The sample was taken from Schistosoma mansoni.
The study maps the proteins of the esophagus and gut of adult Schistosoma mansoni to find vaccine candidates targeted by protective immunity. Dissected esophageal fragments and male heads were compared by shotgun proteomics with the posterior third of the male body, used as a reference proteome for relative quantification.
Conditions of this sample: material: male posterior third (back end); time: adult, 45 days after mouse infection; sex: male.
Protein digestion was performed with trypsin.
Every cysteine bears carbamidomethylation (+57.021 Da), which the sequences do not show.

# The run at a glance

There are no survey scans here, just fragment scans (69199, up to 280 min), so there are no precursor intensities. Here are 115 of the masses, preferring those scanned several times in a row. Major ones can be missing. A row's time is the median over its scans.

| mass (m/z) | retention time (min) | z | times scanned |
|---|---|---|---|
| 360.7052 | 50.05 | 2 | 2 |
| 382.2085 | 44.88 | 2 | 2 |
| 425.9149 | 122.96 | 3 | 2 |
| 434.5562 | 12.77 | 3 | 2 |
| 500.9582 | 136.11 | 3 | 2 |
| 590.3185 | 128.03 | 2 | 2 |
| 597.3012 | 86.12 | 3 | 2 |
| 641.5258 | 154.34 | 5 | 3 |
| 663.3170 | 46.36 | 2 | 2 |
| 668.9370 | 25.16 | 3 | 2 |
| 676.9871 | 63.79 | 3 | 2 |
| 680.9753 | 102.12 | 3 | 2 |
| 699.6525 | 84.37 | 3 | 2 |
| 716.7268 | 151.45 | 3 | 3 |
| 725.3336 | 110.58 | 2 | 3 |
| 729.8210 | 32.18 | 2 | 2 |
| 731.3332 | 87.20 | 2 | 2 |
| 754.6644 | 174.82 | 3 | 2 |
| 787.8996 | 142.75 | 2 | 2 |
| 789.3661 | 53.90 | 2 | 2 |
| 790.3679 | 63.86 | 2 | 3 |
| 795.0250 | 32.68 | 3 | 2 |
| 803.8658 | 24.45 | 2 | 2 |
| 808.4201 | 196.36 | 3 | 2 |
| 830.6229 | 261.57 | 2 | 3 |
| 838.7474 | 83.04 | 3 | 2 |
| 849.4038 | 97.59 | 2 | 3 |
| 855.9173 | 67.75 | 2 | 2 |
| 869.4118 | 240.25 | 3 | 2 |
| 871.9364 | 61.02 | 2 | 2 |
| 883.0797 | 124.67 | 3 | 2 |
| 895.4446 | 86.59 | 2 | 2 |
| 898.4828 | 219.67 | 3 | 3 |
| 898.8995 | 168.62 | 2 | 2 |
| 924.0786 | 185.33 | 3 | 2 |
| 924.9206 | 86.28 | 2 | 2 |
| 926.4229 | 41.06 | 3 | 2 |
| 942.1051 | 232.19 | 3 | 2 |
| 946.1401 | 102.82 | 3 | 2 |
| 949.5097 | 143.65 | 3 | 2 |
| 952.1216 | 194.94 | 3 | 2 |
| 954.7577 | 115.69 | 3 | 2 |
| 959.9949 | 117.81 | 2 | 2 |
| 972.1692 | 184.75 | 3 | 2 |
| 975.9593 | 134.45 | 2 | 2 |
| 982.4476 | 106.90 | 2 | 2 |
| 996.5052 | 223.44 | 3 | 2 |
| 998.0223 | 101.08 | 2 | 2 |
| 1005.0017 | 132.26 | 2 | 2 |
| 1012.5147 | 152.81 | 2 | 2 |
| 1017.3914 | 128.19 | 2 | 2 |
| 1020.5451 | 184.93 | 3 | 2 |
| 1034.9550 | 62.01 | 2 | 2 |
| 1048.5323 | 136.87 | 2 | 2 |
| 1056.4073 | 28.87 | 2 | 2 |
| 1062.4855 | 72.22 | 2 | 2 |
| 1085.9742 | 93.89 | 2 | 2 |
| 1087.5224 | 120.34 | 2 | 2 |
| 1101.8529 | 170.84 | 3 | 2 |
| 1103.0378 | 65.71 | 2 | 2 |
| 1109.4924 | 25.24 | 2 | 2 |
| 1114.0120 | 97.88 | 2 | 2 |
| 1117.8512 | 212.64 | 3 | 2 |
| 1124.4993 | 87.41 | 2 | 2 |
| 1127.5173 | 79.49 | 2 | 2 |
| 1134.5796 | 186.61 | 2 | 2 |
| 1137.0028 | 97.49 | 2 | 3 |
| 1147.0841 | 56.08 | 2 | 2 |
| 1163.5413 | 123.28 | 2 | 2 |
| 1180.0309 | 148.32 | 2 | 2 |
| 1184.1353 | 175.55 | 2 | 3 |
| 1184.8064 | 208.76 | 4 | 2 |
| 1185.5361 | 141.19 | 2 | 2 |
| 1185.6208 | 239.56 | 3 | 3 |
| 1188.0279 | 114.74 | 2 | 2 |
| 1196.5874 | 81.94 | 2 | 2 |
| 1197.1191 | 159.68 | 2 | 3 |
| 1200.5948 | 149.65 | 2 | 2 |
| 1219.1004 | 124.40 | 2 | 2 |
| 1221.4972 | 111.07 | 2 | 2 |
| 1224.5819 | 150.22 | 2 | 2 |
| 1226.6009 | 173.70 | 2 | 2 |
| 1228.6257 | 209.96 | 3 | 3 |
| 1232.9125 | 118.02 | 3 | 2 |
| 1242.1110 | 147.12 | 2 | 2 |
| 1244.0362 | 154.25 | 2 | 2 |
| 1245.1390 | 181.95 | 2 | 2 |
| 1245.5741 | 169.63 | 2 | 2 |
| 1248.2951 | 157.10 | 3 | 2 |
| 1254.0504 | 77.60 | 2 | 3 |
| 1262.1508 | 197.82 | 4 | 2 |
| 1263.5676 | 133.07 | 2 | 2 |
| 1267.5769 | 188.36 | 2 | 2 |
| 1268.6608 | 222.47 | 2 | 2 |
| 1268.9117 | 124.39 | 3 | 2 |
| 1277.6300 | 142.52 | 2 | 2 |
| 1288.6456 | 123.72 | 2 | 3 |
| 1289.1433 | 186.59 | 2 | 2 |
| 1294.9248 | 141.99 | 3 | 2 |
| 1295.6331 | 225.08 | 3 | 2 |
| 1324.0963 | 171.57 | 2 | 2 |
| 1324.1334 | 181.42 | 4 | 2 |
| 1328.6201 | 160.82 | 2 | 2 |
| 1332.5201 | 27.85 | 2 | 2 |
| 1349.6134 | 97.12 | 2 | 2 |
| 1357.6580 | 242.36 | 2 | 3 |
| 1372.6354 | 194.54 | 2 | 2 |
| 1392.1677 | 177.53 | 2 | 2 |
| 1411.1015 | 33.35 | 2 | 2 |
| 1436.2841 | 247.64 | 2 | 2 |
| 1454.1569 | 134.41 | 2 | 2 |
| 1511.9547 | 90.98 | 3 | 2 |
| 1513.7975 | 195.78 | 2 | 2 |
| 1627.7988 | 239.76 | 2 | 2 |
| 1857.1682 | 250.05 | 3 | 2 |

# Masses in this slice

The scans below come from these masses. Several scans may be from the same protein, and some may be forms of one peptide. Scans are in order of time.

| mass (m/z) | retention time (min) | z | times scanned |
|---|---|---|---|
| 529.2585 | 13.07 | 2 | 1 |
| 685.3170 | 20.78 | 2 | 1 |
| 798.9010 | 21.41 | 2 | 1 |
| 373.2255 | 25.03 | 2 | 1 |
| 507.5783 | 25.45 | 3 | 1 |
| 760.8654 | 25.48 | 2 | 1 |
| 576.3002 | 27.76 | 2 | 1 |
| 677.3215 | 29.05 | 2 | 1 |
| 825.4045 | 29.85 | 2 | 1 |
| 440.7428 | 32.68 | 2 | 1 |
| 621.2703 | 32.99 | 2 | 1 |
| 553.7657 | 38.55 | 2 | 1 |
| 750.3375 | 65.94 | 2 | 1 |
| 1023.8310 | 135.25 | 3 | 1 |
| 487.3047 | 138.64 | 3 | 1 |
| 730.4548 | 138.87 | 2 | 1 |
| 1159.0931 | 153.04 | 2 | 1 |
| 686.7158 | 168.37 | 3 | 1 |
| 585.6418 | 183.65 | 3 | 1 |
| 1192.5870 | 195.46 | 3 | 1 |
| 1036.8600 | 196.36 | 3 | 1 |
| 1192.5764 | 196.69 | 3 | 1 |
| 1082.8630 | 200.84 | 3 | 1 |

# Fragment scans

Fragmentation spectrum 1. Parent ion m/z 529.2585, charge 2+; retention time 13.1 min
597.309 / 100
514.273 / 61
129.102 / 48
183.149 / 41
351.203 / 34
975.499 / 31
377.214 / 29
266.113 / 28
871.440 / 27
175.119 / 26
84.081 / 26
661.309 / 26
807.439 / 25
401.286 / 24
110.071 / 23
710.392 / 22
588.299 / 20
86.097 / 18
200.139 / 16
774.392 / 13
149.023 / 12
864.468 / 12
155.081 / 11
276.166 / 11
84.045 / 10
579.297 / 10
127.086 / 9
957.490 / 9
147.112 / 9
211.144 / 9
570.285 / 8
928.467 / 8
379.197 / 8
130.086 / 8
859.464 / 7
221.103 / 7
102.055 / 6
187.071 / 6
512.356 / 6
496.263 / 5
Candidate sequences:
#1 EGPIM[+15.9949]HTTR 0.99
Fragment annotation:
y5-CH4SO 597.309
y4 514.273
y3 377.214
b3-H2O 266.113
y7 871.440
y1 175.119
y5 661.309
immonium H 110.071
y6-CH4SO 710.392
immonium L/I 86.097
y6 774.392
y8-CH4SO 864.468
y2 276.166
immonium E-H2O 84.045
y8 928.467
b4-H2O 379.197
a1 102.055
b2 187.071
y4-H2O 496.263

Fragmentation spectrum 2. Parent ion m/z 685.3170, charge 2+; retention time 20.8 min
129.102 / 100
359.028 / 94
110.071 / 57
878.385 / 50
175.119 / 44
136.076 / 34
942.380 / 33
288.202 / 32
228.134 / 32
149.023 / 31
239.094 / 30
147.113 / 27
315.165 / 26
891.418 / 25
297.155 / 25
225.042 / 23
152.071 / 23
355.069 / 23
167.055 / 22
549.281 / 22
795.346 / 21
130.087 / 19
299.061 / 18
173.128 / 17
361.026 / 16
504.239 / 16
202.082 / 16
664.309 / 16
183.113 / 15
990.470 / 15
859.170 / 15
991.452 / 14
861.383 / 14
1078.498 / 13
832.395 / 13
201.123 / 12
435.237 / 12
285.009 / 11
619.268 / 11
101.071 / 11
Candidate sequences:
#1 INSIM[+15.9949]MDNCKK 0.95
Fragment annotation:
y1-H2O 129.102
y7-CH4SO 878.385
y7 942.380
b2 228.134
y1 147.113
b3 315.165
b3-H2O 297.155
y4 549.281
y6 795.346
y1-NH3 130.087
y5 664.309
y9-CH4SO 1078.498
y3 435.237

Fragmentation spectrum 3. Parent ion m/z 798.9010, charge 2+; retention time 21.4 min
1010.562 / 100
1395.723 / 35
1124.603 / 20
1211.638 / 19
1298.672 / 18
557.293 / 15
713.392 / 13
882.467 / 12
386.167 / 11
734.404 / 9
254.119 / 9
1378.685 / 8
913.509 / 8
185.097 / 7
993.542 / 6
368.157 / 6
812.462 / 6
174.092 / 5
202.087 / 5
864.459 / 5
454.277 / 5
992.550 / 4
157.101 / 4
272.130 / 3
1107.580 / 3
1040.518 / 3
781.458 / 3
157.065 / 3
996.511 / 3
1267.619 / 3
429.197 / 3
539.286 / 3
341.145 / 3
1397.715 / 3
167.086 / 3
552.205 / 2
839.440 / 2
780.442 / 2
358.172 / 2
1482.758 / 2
Candidate sequences:
#1 NSPSSNPTVRPPSEK 0.99
Fragment annotation:
y9 1010.562
y13 1395.723
y10 1124.603
y11 1211.638
y12 1298.672
y5 557.293
y6 713.392
b4 386.167
y13-NH3 1378.685
y8 913.509
y9-NH3 993.542
b4-H2O 368.157
y7 812.462
internal PTVR 454.277
y9-H2O 992.550
y10-NH3 1107.580
b10 1040.518
y5-H2O 539.286
a4 358.172
y14 1482.758

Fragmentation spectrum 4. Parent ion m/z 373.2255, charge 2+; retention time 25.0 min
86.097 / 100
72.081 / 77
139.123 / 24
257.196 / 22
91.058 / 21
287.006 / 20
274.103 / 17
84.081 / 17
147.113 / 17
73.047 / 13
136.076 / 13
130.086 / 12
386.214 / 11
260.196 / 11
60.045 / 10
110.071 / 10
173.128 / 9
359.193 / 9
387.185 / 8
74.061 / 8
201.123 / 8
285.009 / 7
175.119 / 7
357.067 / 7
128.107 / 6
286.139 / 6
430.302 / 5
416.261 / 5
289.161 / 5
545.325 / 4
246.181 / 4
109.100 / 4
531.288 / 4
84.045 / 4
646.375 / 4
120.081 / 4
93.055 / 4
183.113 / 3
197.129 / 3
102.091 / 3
Candidate sequences:
#1 VTDGLIK 0.75
#2 LSDAIVK 0.10
#3 something unlisted 0.15
Fragment annotation for the leading candidate:
immonium L/I 86.097
immonium V 72.081
internal TDG 274.103
immonium K-NH3 84.081
y1 147.113
y1-NH3 130.086
y2 260.196
a2 173.128
internal TDGL 387.185
immonium T 74.061
b2 201.123
internal DGL 286.139
y4 430.302
y5 545.325
y6 646.375
b2-H2O 183.113

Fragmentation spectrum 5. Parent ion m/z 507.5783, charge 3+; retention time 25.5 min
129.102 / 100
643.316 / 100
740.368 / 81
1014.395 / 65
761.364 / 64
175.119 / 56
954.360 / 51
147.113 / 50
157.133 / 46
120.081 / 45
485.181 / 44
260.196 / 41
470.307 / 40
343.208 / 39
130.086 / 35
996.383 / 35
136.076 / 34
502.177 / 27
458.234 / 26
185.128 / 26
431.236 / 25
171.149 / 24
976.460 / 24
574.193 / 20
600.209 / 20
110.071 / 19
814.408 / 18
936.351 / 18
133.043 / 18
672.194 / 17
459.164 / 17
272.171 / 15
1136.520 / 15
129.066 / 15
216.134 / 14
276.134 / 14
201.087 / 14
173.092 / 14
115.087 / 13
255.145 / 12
Candidate sequences:
#1 LAAECSKPSDSDLK 0.90
Fragment annotation:
y1-H2O 129.102
y7 761.364
y1 147.113
a2 157.133
y2 260.196
y1-NH3 130.086
internal PSDSD 502.177
b2 185.128
immonium C(cam) 133.043
y10 1136.520

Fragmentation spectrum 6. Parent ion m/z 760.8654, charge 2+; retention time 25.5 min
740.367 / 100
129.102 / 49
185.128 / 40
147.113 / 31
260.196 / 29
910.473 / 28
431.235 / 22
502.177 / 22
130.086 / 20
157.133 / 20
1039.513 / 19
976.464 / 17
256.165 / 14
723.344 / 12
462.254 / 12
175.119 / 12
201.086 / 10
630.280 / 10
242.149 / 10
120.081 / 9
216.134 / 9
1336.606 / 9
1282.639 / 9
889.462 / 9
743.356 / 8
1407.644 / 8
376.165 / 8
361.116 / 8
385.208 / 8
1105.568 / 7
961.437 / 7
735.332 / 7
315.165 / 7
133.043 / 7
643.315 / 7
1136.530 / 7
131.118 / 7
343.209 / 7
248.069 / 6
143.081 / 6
The same neutral mass as scan 5, at another charge and at about the same time. Shared peaks include that scan's b2, y1, y2 and y10.
Candidate sequences:
#1 LAAECSKPSDSDLK 0.99
Fragment annotation:
y1-H2O 129.102
b2 185.128
y1 147.113
y2 260.196
internal PSDSD 502.177
y1-NH3 130.086
a2 157.133
b3 256.165
y4 462.254
y12 1336.606
y8 889.462
y7-H2O 743.356
y13 1407.644
internal CSK 376.165
internal AEC 361.116
b4 385.208
immonium C(cam) 133.043
y10 1136.530

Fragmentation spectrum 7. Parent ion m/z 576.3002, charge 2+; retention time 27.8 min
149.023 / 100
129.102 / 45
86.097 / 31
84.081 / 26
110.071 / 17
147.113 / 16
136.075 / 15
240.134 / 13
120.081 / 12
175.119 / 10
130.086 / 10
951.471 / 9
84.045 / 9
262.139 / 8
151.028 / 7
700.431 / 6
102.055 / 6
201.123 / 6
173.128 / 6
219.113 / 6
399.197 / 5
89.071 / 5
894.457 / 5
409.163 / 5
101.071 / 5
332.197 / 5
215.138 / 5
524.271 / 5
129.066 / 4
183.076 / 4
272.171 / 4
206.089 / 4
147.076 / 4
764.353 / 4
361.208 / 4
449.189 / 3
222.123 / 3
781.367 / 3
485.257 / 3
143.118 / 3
Candidate sequences:
#1 EKIQEYVDK 0.99
Fragment annotation:
y1-H2O 129.102
immonium L/I 86.097
immonium K-NH3 84.081
y1 147.113
immonium Y 136.075
b2-H2O 240.134
y1-NH3 130.086
immonium E-H2O 84.045
y2 262.139
a1 102.055
y7 894.457
immonium Q 101.071
y4 524.271
y3 361.208
y6 781.367

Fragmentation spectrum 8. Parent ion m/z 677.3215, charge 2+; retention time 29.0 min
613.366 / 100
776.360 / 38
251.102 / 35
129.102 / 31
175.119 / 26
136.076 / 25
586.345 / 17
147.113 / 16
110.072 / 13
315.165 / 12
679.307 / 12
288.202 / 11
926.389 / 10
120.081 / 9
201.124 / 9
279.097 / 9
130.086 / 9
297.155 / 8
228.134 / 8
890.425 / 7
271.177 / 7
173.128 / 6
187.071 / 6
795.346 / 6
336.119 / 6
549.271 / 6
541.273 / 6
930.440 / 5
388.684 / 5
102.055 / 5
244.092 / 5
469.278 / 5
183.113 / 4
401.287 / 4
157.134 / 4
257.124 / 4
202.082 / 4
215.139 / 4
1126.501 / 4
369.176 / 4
Compared with scan 2, the neutral mass is about 15.99 Da lighter. Recurring here: that scan's b2, b3, y1, y4 and y6. Shifted by that mass: that scan's y7 to 926.389.
Candidate sequences:
#1 INSIMMDNCKK 0.99
Fragment annotation:
y1-H2O 129.102
y1 147.113
b3 315.165
y7 926.389
y1-NH3 130.086
b3-H2O 297.155
b2 228.134
y6 795.346
y4 549.271
b5-H2O 541.273
y9 1126.501

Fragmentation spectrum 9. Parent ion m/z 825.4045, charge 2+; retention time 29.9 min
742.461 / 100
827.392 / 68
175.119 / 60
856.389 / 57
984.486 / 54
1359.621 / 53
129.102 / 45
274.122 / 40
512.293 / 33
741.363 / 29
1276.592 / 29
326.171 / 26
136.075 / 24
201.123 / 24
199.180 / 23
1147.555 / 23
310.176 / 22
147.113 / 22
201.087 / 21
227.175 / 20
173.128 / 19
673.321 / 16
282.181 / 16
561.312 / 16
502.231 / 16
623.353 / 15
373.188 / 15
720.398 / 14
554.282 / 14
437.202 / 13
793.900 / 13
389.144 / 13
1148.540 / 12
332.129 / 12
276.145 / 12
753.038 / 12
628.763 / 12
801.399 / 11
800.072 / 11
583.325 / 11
Candidate sequences:
#1 ILM[+15.9949]EYKDNDTVHR 0.99
Fragment annotation:
y1 175.119
y7 856.389
y8 984.486
y11-CH4SO 1359.621
y4 512.293
y6 741.363
y10 1276.592
immonium Y 136.075
a2 199.180
y9 1147.555
b2 227.175

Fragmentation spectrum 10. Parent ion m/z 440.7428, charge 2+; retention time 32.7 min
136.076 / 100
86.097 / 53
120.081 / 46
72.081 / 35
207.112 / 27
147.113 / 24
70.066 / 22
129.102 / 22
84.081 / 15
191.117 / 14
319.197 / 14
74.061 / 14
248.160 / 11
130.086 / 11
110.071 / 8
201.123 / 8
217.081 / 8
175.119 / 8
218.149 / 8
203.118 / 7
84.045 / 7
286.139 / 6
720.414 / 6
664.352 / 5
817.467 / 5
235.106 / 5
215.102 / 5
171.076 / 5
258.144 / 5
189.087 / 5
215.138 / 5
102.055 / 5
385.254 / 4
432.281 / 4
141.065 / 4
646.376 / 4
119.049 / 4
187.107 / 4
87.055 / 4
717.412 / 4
Candidate sequences:
#1 YADVITAK 0.99
Fragment annotation:
immonium Y 136.076
immonium L/I 86.097
immonium V 72.081
a2 207.112
y1 147.113
y1-H2O 129.102
immonium K-NH3 84.081
y3 319.197
immonium T 74.061
y1-NH3 130.086
y2-NH3 201.123
y2 218.149
internal ADV 286.139
b2 235.106
internal DV 215.102
internal IT 215.138
y4 432.281
y6 646.376
internal DV-CO 187.107
y7 717.412

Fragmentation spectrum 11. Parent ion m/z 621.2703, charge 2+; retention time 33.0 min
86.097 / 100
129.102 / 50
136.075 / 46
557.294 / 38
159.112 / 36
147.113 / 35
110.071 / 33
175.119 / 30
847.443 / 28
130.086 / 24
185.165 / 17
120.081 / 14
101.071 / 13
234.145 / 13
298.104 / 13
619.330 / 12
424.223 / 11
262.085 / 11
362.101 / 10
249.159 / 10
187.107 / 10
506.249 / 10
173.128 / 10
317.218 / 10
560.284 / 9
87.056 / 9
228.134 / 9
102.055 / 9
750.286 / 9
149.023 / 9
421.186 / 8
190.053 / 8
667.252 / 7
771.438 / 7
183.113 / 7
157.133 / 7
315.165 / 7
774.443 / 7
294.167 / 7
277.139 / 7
Against scan 2, this peptide measures about 128.09 Da lighter. Recurring here: that scan's b2, b3 and y1. Shifted by that mass: that scan's y4 to 421.186 (y3 here), y6 to 667.252 (y5 here).
Candidate sequences:
#1 INSIM[+15.9949]MDNCK 0.95
Fragment annotation:
immonium L/I 86.097
y1-H2O 129.102
y1 147.113
y1-NH3 130.086
immonium N 87.056
b2 228.134
y6-CH4SO 750.286
y3 421.186
y5 667.252
b3 315.165

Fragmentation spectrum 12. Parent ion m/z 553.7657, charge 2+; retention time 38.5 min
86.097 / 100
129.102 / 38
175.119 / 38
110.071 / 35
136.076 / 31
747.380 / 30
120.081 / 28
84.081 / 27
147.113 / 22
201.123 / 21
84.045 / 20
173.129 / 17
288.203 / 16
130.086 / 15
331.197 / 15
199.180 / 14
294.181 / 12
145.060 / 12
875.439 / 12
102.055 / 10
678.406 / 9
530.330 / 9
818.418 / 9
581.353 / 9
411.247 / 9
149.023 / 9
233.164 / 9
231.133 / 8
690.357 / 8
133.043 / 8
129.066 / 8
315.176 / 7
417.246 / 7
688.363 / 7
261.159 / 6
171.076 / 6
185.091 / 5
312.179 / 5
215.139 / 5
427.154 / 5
Candidate sequences:
#1 GSSGAGCLELR 0.99
Fragment annotation:
immonium L/I 86.097
y1 175.119
y6 747.380
immonium E-H2O 84.045
y2 288.203
b2 145.060
y8 875.439
immonium E 102.055
y4 530.330
y7 818.418
y5 690.357
immonium C(cam) 133.043
y3 417.246

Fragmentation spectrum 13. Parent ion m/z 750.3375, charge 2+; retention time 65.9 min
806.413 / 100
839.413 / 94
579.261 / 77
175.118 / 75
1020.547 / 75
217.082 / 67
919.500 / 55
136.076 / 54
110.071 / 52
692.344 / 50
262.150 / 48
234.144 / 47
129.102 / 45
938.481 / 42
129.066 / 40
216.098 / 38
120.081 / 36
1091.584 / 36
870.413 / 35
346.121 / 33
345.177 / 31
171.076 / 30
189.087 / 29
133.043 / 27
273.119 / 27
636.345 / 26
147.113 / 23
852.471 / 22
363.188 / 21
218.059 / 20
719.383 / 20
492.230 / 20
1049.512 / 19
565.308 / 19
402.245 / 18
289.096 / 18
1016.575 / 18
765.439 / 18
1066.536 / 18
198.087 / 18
Candidate sequences:
#1 TDGCQVFLSEESK 0.99
Fragment annotation:
y7 839.413
y5 579.261
b2 217.082
y6 692.344
y2 234.144
y1-H2O 129.102
y8 938.481
immonium F 120.081
y3-H2O 345.177
a2 189.087
immonium C(cam) 133.043
y1 147.113
y3 363.188
y4 492.230
y9-NH3 1049.512
y9 1066.536

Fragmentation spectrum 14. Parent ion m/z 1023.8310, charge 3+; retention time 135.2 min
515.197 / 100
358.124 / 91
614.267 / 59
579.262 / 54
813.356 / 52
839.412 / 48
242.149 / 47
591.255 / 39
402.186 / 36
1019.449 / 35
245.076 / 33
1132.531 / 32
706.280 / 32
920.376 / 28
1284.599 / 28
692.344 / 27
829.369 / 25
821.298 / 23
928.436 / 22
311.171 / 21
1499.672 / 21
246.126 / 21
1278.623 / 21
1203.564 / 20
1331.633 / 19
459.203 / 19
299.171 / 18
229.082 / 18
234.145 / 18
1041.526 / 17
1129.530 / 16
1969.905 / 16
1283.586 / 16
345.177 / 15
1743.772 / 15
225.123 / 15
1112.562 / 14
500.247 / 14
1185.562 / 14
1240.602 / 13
Compared with scan 13, the neutral mass is about 1569.81 Da heavier. Recurring here: that scan's y2, y5, y6 and y7.
Candidate sequences:
#1 IQCLGQLSTVNIDKTDGCQVFLSEESK 0.90
Fragment annotation:
y5 579.262
y7 839.412
b2 242.149
b3 402.186
y6 692.344
y16(2+) 928.436
y13 1499.672
internal QCLG 459.203
internal LGQ 299.171
y2 234.145
y17 1969.905
y11 1283.586
y3-H2O 345.177
b2-NH3 225.123
y21(2+) 1185.562
y22-H2O(2+) 1240.602

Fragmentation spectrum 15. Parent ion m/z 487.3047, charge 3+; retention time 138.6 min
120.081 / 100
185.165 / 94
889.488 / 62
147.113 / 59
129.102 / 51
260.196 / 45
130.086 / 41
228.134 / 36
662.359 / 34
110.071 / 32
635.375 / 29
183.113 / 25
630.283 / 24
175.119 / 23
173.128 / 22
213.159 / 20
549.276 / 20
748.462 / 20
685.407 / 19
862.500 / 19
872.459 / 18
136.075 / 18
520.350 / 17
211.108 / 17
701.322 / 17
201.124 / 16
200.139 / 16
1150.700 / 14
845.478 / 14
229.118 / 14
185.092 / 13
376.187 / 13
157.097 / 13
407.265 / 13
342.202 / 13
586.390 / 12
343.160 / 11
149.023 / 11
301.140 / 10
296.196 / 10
Candidate sequences:
#1 VLPSLNHLINVLK 0.90
Fragment annotation:
a2 185.165
y1 147.113
y1-H2O 129.102
y2 260.196
y1-NH3 130.086
internal PSLNHL 662.359
immonium H 110.071
b2 213.159
internal PSLNH 549.276
y10 1150.700
y5 586.390

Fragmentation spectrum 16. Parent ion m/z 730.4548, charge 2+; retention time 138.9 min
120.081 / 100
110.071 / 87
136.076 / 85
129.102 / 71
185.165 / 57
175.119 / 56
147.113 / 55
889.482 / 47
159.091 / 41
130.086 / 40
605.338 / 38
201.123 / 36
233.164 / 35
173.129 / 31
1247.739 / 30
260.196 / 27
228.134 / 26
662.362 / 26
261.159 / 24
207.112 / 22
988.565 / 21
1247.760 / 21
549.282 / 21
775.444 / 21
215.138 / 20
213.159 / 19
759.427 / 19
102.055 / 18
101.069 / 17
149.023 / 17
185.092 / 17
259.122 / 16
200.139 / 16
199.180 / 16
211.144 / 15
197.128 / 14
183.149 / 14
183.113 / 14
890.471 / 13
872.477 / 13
Same neutral mass as scan 15, at another charge and at about the same time. Recurring here: scan 15's b2, y1 and y2.
Candidate sequences:
#1 VLPSLNHLINVLK 0.90
Fragment annotation:
immonium H 110.071
y1-H2O 129.102
a2 185.165
y1 147.113
y1-NH3 130.086
y11 1247.739
y2 260.196
internal PSLNHL 662.362
b2 213.159

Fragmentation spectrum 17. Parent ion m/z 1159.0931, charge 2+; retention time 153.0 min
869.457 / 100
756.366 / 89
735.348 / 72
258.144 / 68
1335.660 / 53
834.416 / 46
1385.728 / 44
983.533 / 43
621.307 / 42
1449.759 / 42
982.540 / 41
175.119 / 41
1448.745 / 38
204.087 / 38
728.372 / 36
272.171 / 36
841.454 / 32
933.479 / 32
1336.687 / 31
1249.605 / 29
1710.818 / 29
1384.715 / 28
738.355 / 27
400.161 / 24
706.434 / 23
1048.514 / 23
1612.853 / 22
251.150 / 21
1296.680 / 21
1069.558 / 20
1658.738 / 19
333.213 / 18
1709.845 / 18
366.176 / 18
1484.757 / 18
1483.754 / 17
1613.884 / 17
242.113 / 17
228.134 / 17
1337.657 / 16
Candidate sequences:
#1 TGVVFDHLISSIDVVNCQSVK 0.99
Fragment annotation:
b8 869.457
b7 756.366
y6 735.348
b3 258.144
y12 1335.660
y7 834.416
b13 iso1 1385.728
y5 621.307
y13 iso1 1449.759
b9 982.540
y13 1448.745
a7 728.372
a8 841.454
y8 933.479
b13 1384.715
b7-H2O 738.355
internal FDH 400.161
y9 1048.514
internal HL 251.150
b10 1069.558
y3 333.213
internal DHL 366.176

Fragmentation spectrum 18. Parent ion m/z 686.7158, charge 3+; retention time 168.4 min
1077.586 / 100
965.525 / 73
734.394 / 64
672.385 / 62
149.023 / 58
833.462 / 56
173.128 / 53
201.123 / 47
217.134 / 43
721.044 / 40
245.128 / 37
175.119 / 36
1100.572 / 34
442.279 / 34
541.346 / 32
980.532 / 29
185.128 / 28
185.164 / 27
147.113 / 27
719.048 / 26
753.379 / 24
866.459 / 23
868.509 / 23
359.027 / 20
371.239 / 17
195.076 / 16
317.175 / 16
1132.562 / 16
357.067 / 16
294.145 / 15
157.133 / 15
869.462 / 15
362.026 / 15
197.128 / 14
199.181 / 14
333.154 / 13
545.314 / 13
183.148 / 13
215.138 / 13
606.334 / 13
Candidate sequences:
#1 SLMLVTVLTPHIGYDLSAK 0.90
Fragment annotation:
a2 173.128
b2 201.123
y10 1100.572
y1 147.113
y7 753.379
y8 866.459

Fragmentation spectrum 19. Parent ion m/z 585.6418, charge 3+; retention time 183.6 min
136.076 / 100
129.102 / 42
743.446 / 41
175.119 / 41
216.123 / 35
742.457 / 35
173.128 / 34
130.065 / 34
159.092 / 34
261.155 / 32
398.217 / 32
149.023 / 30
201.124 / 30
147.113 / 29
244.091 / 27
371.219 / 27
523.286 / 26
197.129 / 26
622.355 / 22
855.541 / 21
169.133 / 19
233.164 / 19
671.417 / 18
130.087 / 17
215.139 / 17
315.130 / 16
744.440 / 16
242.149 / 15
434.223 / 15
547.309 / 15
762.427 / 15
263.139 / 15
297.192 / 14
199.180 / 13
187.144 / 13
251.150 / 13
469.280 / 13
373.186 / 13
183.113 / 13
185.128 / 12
Candidate sequences:
#1 SLM[+15.9949]SVWTALQVYVNK 0.90
Fragment annotation:
immonium Y 136.076
y1-H2O 129.102
a2 173.128
immonium W 159.092
y2 261.155
b2 201.124
y1 147.113
y4 523.286
y5 622.355
y1-NH3 130.087
internal SVW 373.186
b2-H2O 183.113

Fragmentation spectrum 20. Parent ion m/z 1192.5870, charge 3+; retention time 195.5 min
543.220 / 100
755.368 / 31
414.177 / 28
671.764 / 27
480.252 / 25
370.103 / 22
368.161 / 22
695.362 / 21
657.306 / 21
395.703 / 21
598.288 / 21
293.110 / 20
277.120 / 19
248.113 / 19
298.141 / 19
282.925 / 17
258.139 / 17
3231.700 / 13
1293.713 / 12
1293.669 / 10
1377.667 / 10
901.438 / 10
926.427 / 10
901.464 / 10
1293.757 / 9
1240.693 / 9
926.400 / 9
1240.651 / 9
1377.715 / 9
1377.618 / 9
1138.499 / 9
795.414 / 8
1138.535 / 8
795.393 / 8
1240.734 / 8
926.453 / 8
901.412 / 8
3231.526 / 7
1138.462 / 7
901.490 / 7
Candidate sequences:
#1 EFHEIVNGPLSEYLLNSFEIGDIVGNHASM[+15.9949]VK with an M+1 precursor 0.40
#2 EFHEIVNGPLSEYLLN[+0.9840]SFEIGDIVGNHASM[+15.9949]VK 0.05
#3 EFHEIVNGPLSEYLLNSFEIGDIVGN[+0.9840]HASM[+15.9949]VK 0.05
#4 something unlisted 0.50
Fragment annotation for the leading candidate:
b4 543.220
b6 755.368
b3 414.177
y4 480.252
b2 277.120
b8 926.427
y8-CH4SO 795.414

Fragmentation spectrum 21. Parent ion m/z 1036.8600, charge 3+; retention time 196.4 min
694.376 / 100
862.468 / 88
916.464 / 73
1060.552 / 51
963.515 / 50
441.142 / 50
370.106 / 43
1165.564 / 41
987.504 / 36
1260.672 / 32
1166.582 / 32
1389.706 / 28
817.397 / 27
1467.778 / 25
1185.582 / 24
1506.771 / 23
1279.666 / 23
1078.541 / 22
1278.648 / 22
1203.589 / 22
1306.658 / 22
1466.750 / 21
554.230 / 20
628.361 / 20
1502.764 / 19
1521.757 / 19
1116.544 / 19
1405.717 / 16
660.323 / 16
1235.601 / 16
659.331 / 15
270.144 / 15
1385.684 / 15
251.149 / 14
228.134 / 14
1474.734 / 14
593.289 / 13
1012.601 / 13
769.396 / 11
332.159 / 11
Candidate sequences:
#1 FFNHLSAVAESVTALGWLSDTPAPSTYVK 0.99
Fragment annotation:
y6 694.376
y8 862.468
b8 916.464
y9 963.515
y11 1165.564
b9 987.504
b7 817.397
b11-H2O 1185.582
y10 1078.541
y12 1278.648
b11 1203.589
y14 1521.757
b10 1116.544
b5 659.331
internal TPA 270.144
b13-H2O 1385.684
internal HL 251.149
b14 1474.734
b11-H2O(2+) 593.289

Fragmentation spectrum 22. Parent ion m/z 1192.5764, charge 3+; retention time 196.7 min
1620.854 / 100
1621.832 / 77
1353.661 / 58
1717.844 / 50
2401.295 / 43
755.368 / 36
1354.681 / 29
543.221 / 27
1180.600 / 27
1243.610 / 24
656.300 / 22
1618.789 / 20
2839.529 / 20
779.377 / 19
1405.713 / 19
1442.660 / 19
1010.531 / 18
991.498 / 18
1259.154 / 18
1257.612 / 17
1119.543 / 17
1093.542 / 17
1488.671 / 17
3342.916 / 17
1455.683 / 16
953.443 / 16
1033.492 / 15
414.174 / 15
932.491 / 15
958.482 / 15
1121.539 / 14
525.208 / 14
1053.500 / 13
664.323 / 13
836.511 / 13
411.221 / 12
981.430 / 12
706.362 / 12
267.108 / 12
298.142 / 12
Candidate sequences:
#1 EFHEIVN[+0.9840]GPLSEYLLNSFEIGDIVGNHASM[+15.9949]VK 0.60
#2 something unlisted 0.40
Fragment annotation:
y25(2+) 1353.661
b6 755.368
b4 543.221
y12 1243.610
b5 656.300
b10-H2O 1119.543
b3 414.174
y9 958.482
b4-H2O 525.208

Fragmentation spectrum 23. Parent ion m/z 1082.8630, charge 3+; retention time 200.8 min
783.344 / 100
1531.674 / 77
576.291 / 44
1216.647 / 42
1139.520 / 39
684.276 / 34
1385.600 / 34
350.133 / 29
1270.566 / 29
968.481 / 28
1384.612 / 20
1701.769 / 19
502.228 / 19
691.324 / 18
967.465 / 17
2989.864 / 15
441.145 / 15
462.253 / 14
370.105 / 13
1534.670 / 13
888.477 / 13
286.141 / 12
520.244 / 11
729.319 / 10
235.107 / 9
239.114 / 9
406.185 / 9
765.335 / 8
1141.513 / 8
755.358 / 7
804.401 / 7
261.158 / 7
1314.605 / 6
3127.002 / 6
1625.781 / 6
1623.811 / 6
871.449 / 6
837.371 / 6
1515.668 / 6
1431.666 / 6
Candidate sequences:
#1 THMQDAVPMSVGQELSGYVSQLQQAVDSIK 0.60
#2 something unlisted 0.40
Fragment annotation:
b7 783.344
y11 1216.647
b6 684.276
y4 462.253
y8 888.477
internal DAV 286.141
b2 239.114
b7-H2O 765.335
y8-NH3 871.449

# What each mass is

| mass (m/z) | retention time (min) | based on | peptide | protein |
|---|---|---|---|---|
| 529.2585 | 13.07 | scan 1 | EGPIM[+15.9949]HTTR | Adenylyl cyclase-associated protein (G4LVI8) |
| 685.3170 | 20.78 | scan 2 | INSIM[+15.9949]MDNCKK | Adenylyl cyclase-associated protein (G4LVI8) |
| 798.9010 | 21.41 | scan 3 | NSPSSNPTVRPPSEK | Adenylyl cyclase-associated protein (G4LVI8) |
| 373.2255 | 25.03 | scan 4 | VTDGLIK (uncertain) | - |
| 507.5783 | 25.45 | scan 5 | LAAECSKPSDSDLK | Adenylyl cyclase-associated protein (G4LVI8) |
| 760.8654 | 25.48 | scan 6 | LAAECSKPSDSDLK | Adenylyl cyclase-associated protein (G4LVI8) |
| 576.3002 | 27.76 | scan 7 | EKIQEYVDK | Smp_158240 |
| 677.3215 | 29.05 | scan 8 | INSIMMDNCKK | Adenylyl cyclase-associated protein (G4LVI8) |
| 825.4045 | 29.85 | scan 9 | ILM[+15.9949]EYKDNDTVHR | Adenylyl cyclase-associated protein (G4LVI8) |
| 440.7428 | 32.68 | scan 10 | YADVITAK | Adenylyl cyclase-associated protein (G4LVI8) |
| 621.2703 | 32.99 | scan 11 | INSIM[+15.9949]MDNCK | Adenylyl cyclase-associated protein (G4LVI8) |
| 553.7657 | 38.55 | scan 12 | GSSGAGCLELR | Adenylyl cyclase-associated protein (G4LVI8) |
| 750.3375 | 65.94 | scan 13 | TDGCQVFLSEESK | Adenylyl cyclase-associated protein (G4LVI8) |
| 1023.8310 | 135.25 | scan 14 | IQCLGQLSTVNIDKTDGCQVFLSEESK | Adenylyl cyclase-associated protein (G4LVI8) |
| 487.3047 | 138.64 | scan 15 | VLPSLNHLINVLK | Smp_158240 |
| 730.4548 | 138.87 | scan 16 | VLPSLNHLINVLK | Smp_158240 |
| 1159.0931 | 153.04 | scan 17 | TGVVFDHLISSIDVVNCQSVK | Adenylyl cyclase-associated protein (G4LVI8) |
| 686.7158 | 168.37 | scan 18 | SLMLVTVLTPHIGYDLSAK | Smp_158240 |
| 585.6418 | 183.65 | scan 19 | SLM[+15.9949]SVWTALQVYVNK | Adenylyl cyclase-associated protein (G4LVI8) |
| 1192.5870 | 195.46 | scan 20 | EFHEIVNGPLSEYLLNSFEIGDIVGNHASM[+15.9949]VK with an M+1 precursor (only a guess) | Adenylyl cyclase-associated protein (G4LVI8), if the peptide is right |
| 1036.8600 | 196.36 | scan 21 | FFNHLSAVAESVTALGWLSDTPAPSTYVK | Adenylyl cyclase-associated protein (G4LVI8) |
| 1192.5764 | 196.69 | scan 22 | EFHEIVN[+0.9840]GPLSEYLLNSFEIGDIVGNHASM[+15.9949]VK (uncertain) | Adenylyl cyclase-associated protein (G4LVI8), if the peptide is right |
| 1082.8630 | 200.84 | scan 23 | THMQDAVPMSVGQELSGYVSQLQQAVDSIK (uncertain) | Smp_158240, if the peptide is right |

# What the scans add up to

- Scans 1, 2, 3, 5, 6, 8, 9, 10, 11, 12, 13, 14, 17, 19 and 21: 13 peptides of Adenylyl cyclase-associated protein (G4LVI8). These scans cover residues 89-102, 127-155, 168-180, 185-199, 292-300, 304-329 and 371-437 of its 478 residues. Scans 20 and 22 may belong here too.
- Scans 7, 15, 16 and 18: 3 peptides of Fumarate hydratase (Smp_158240, A0A3Q0KQY7). These scans cover residues 167-179 and 418-445 of its 488 residues. Scan 23 may belong here too.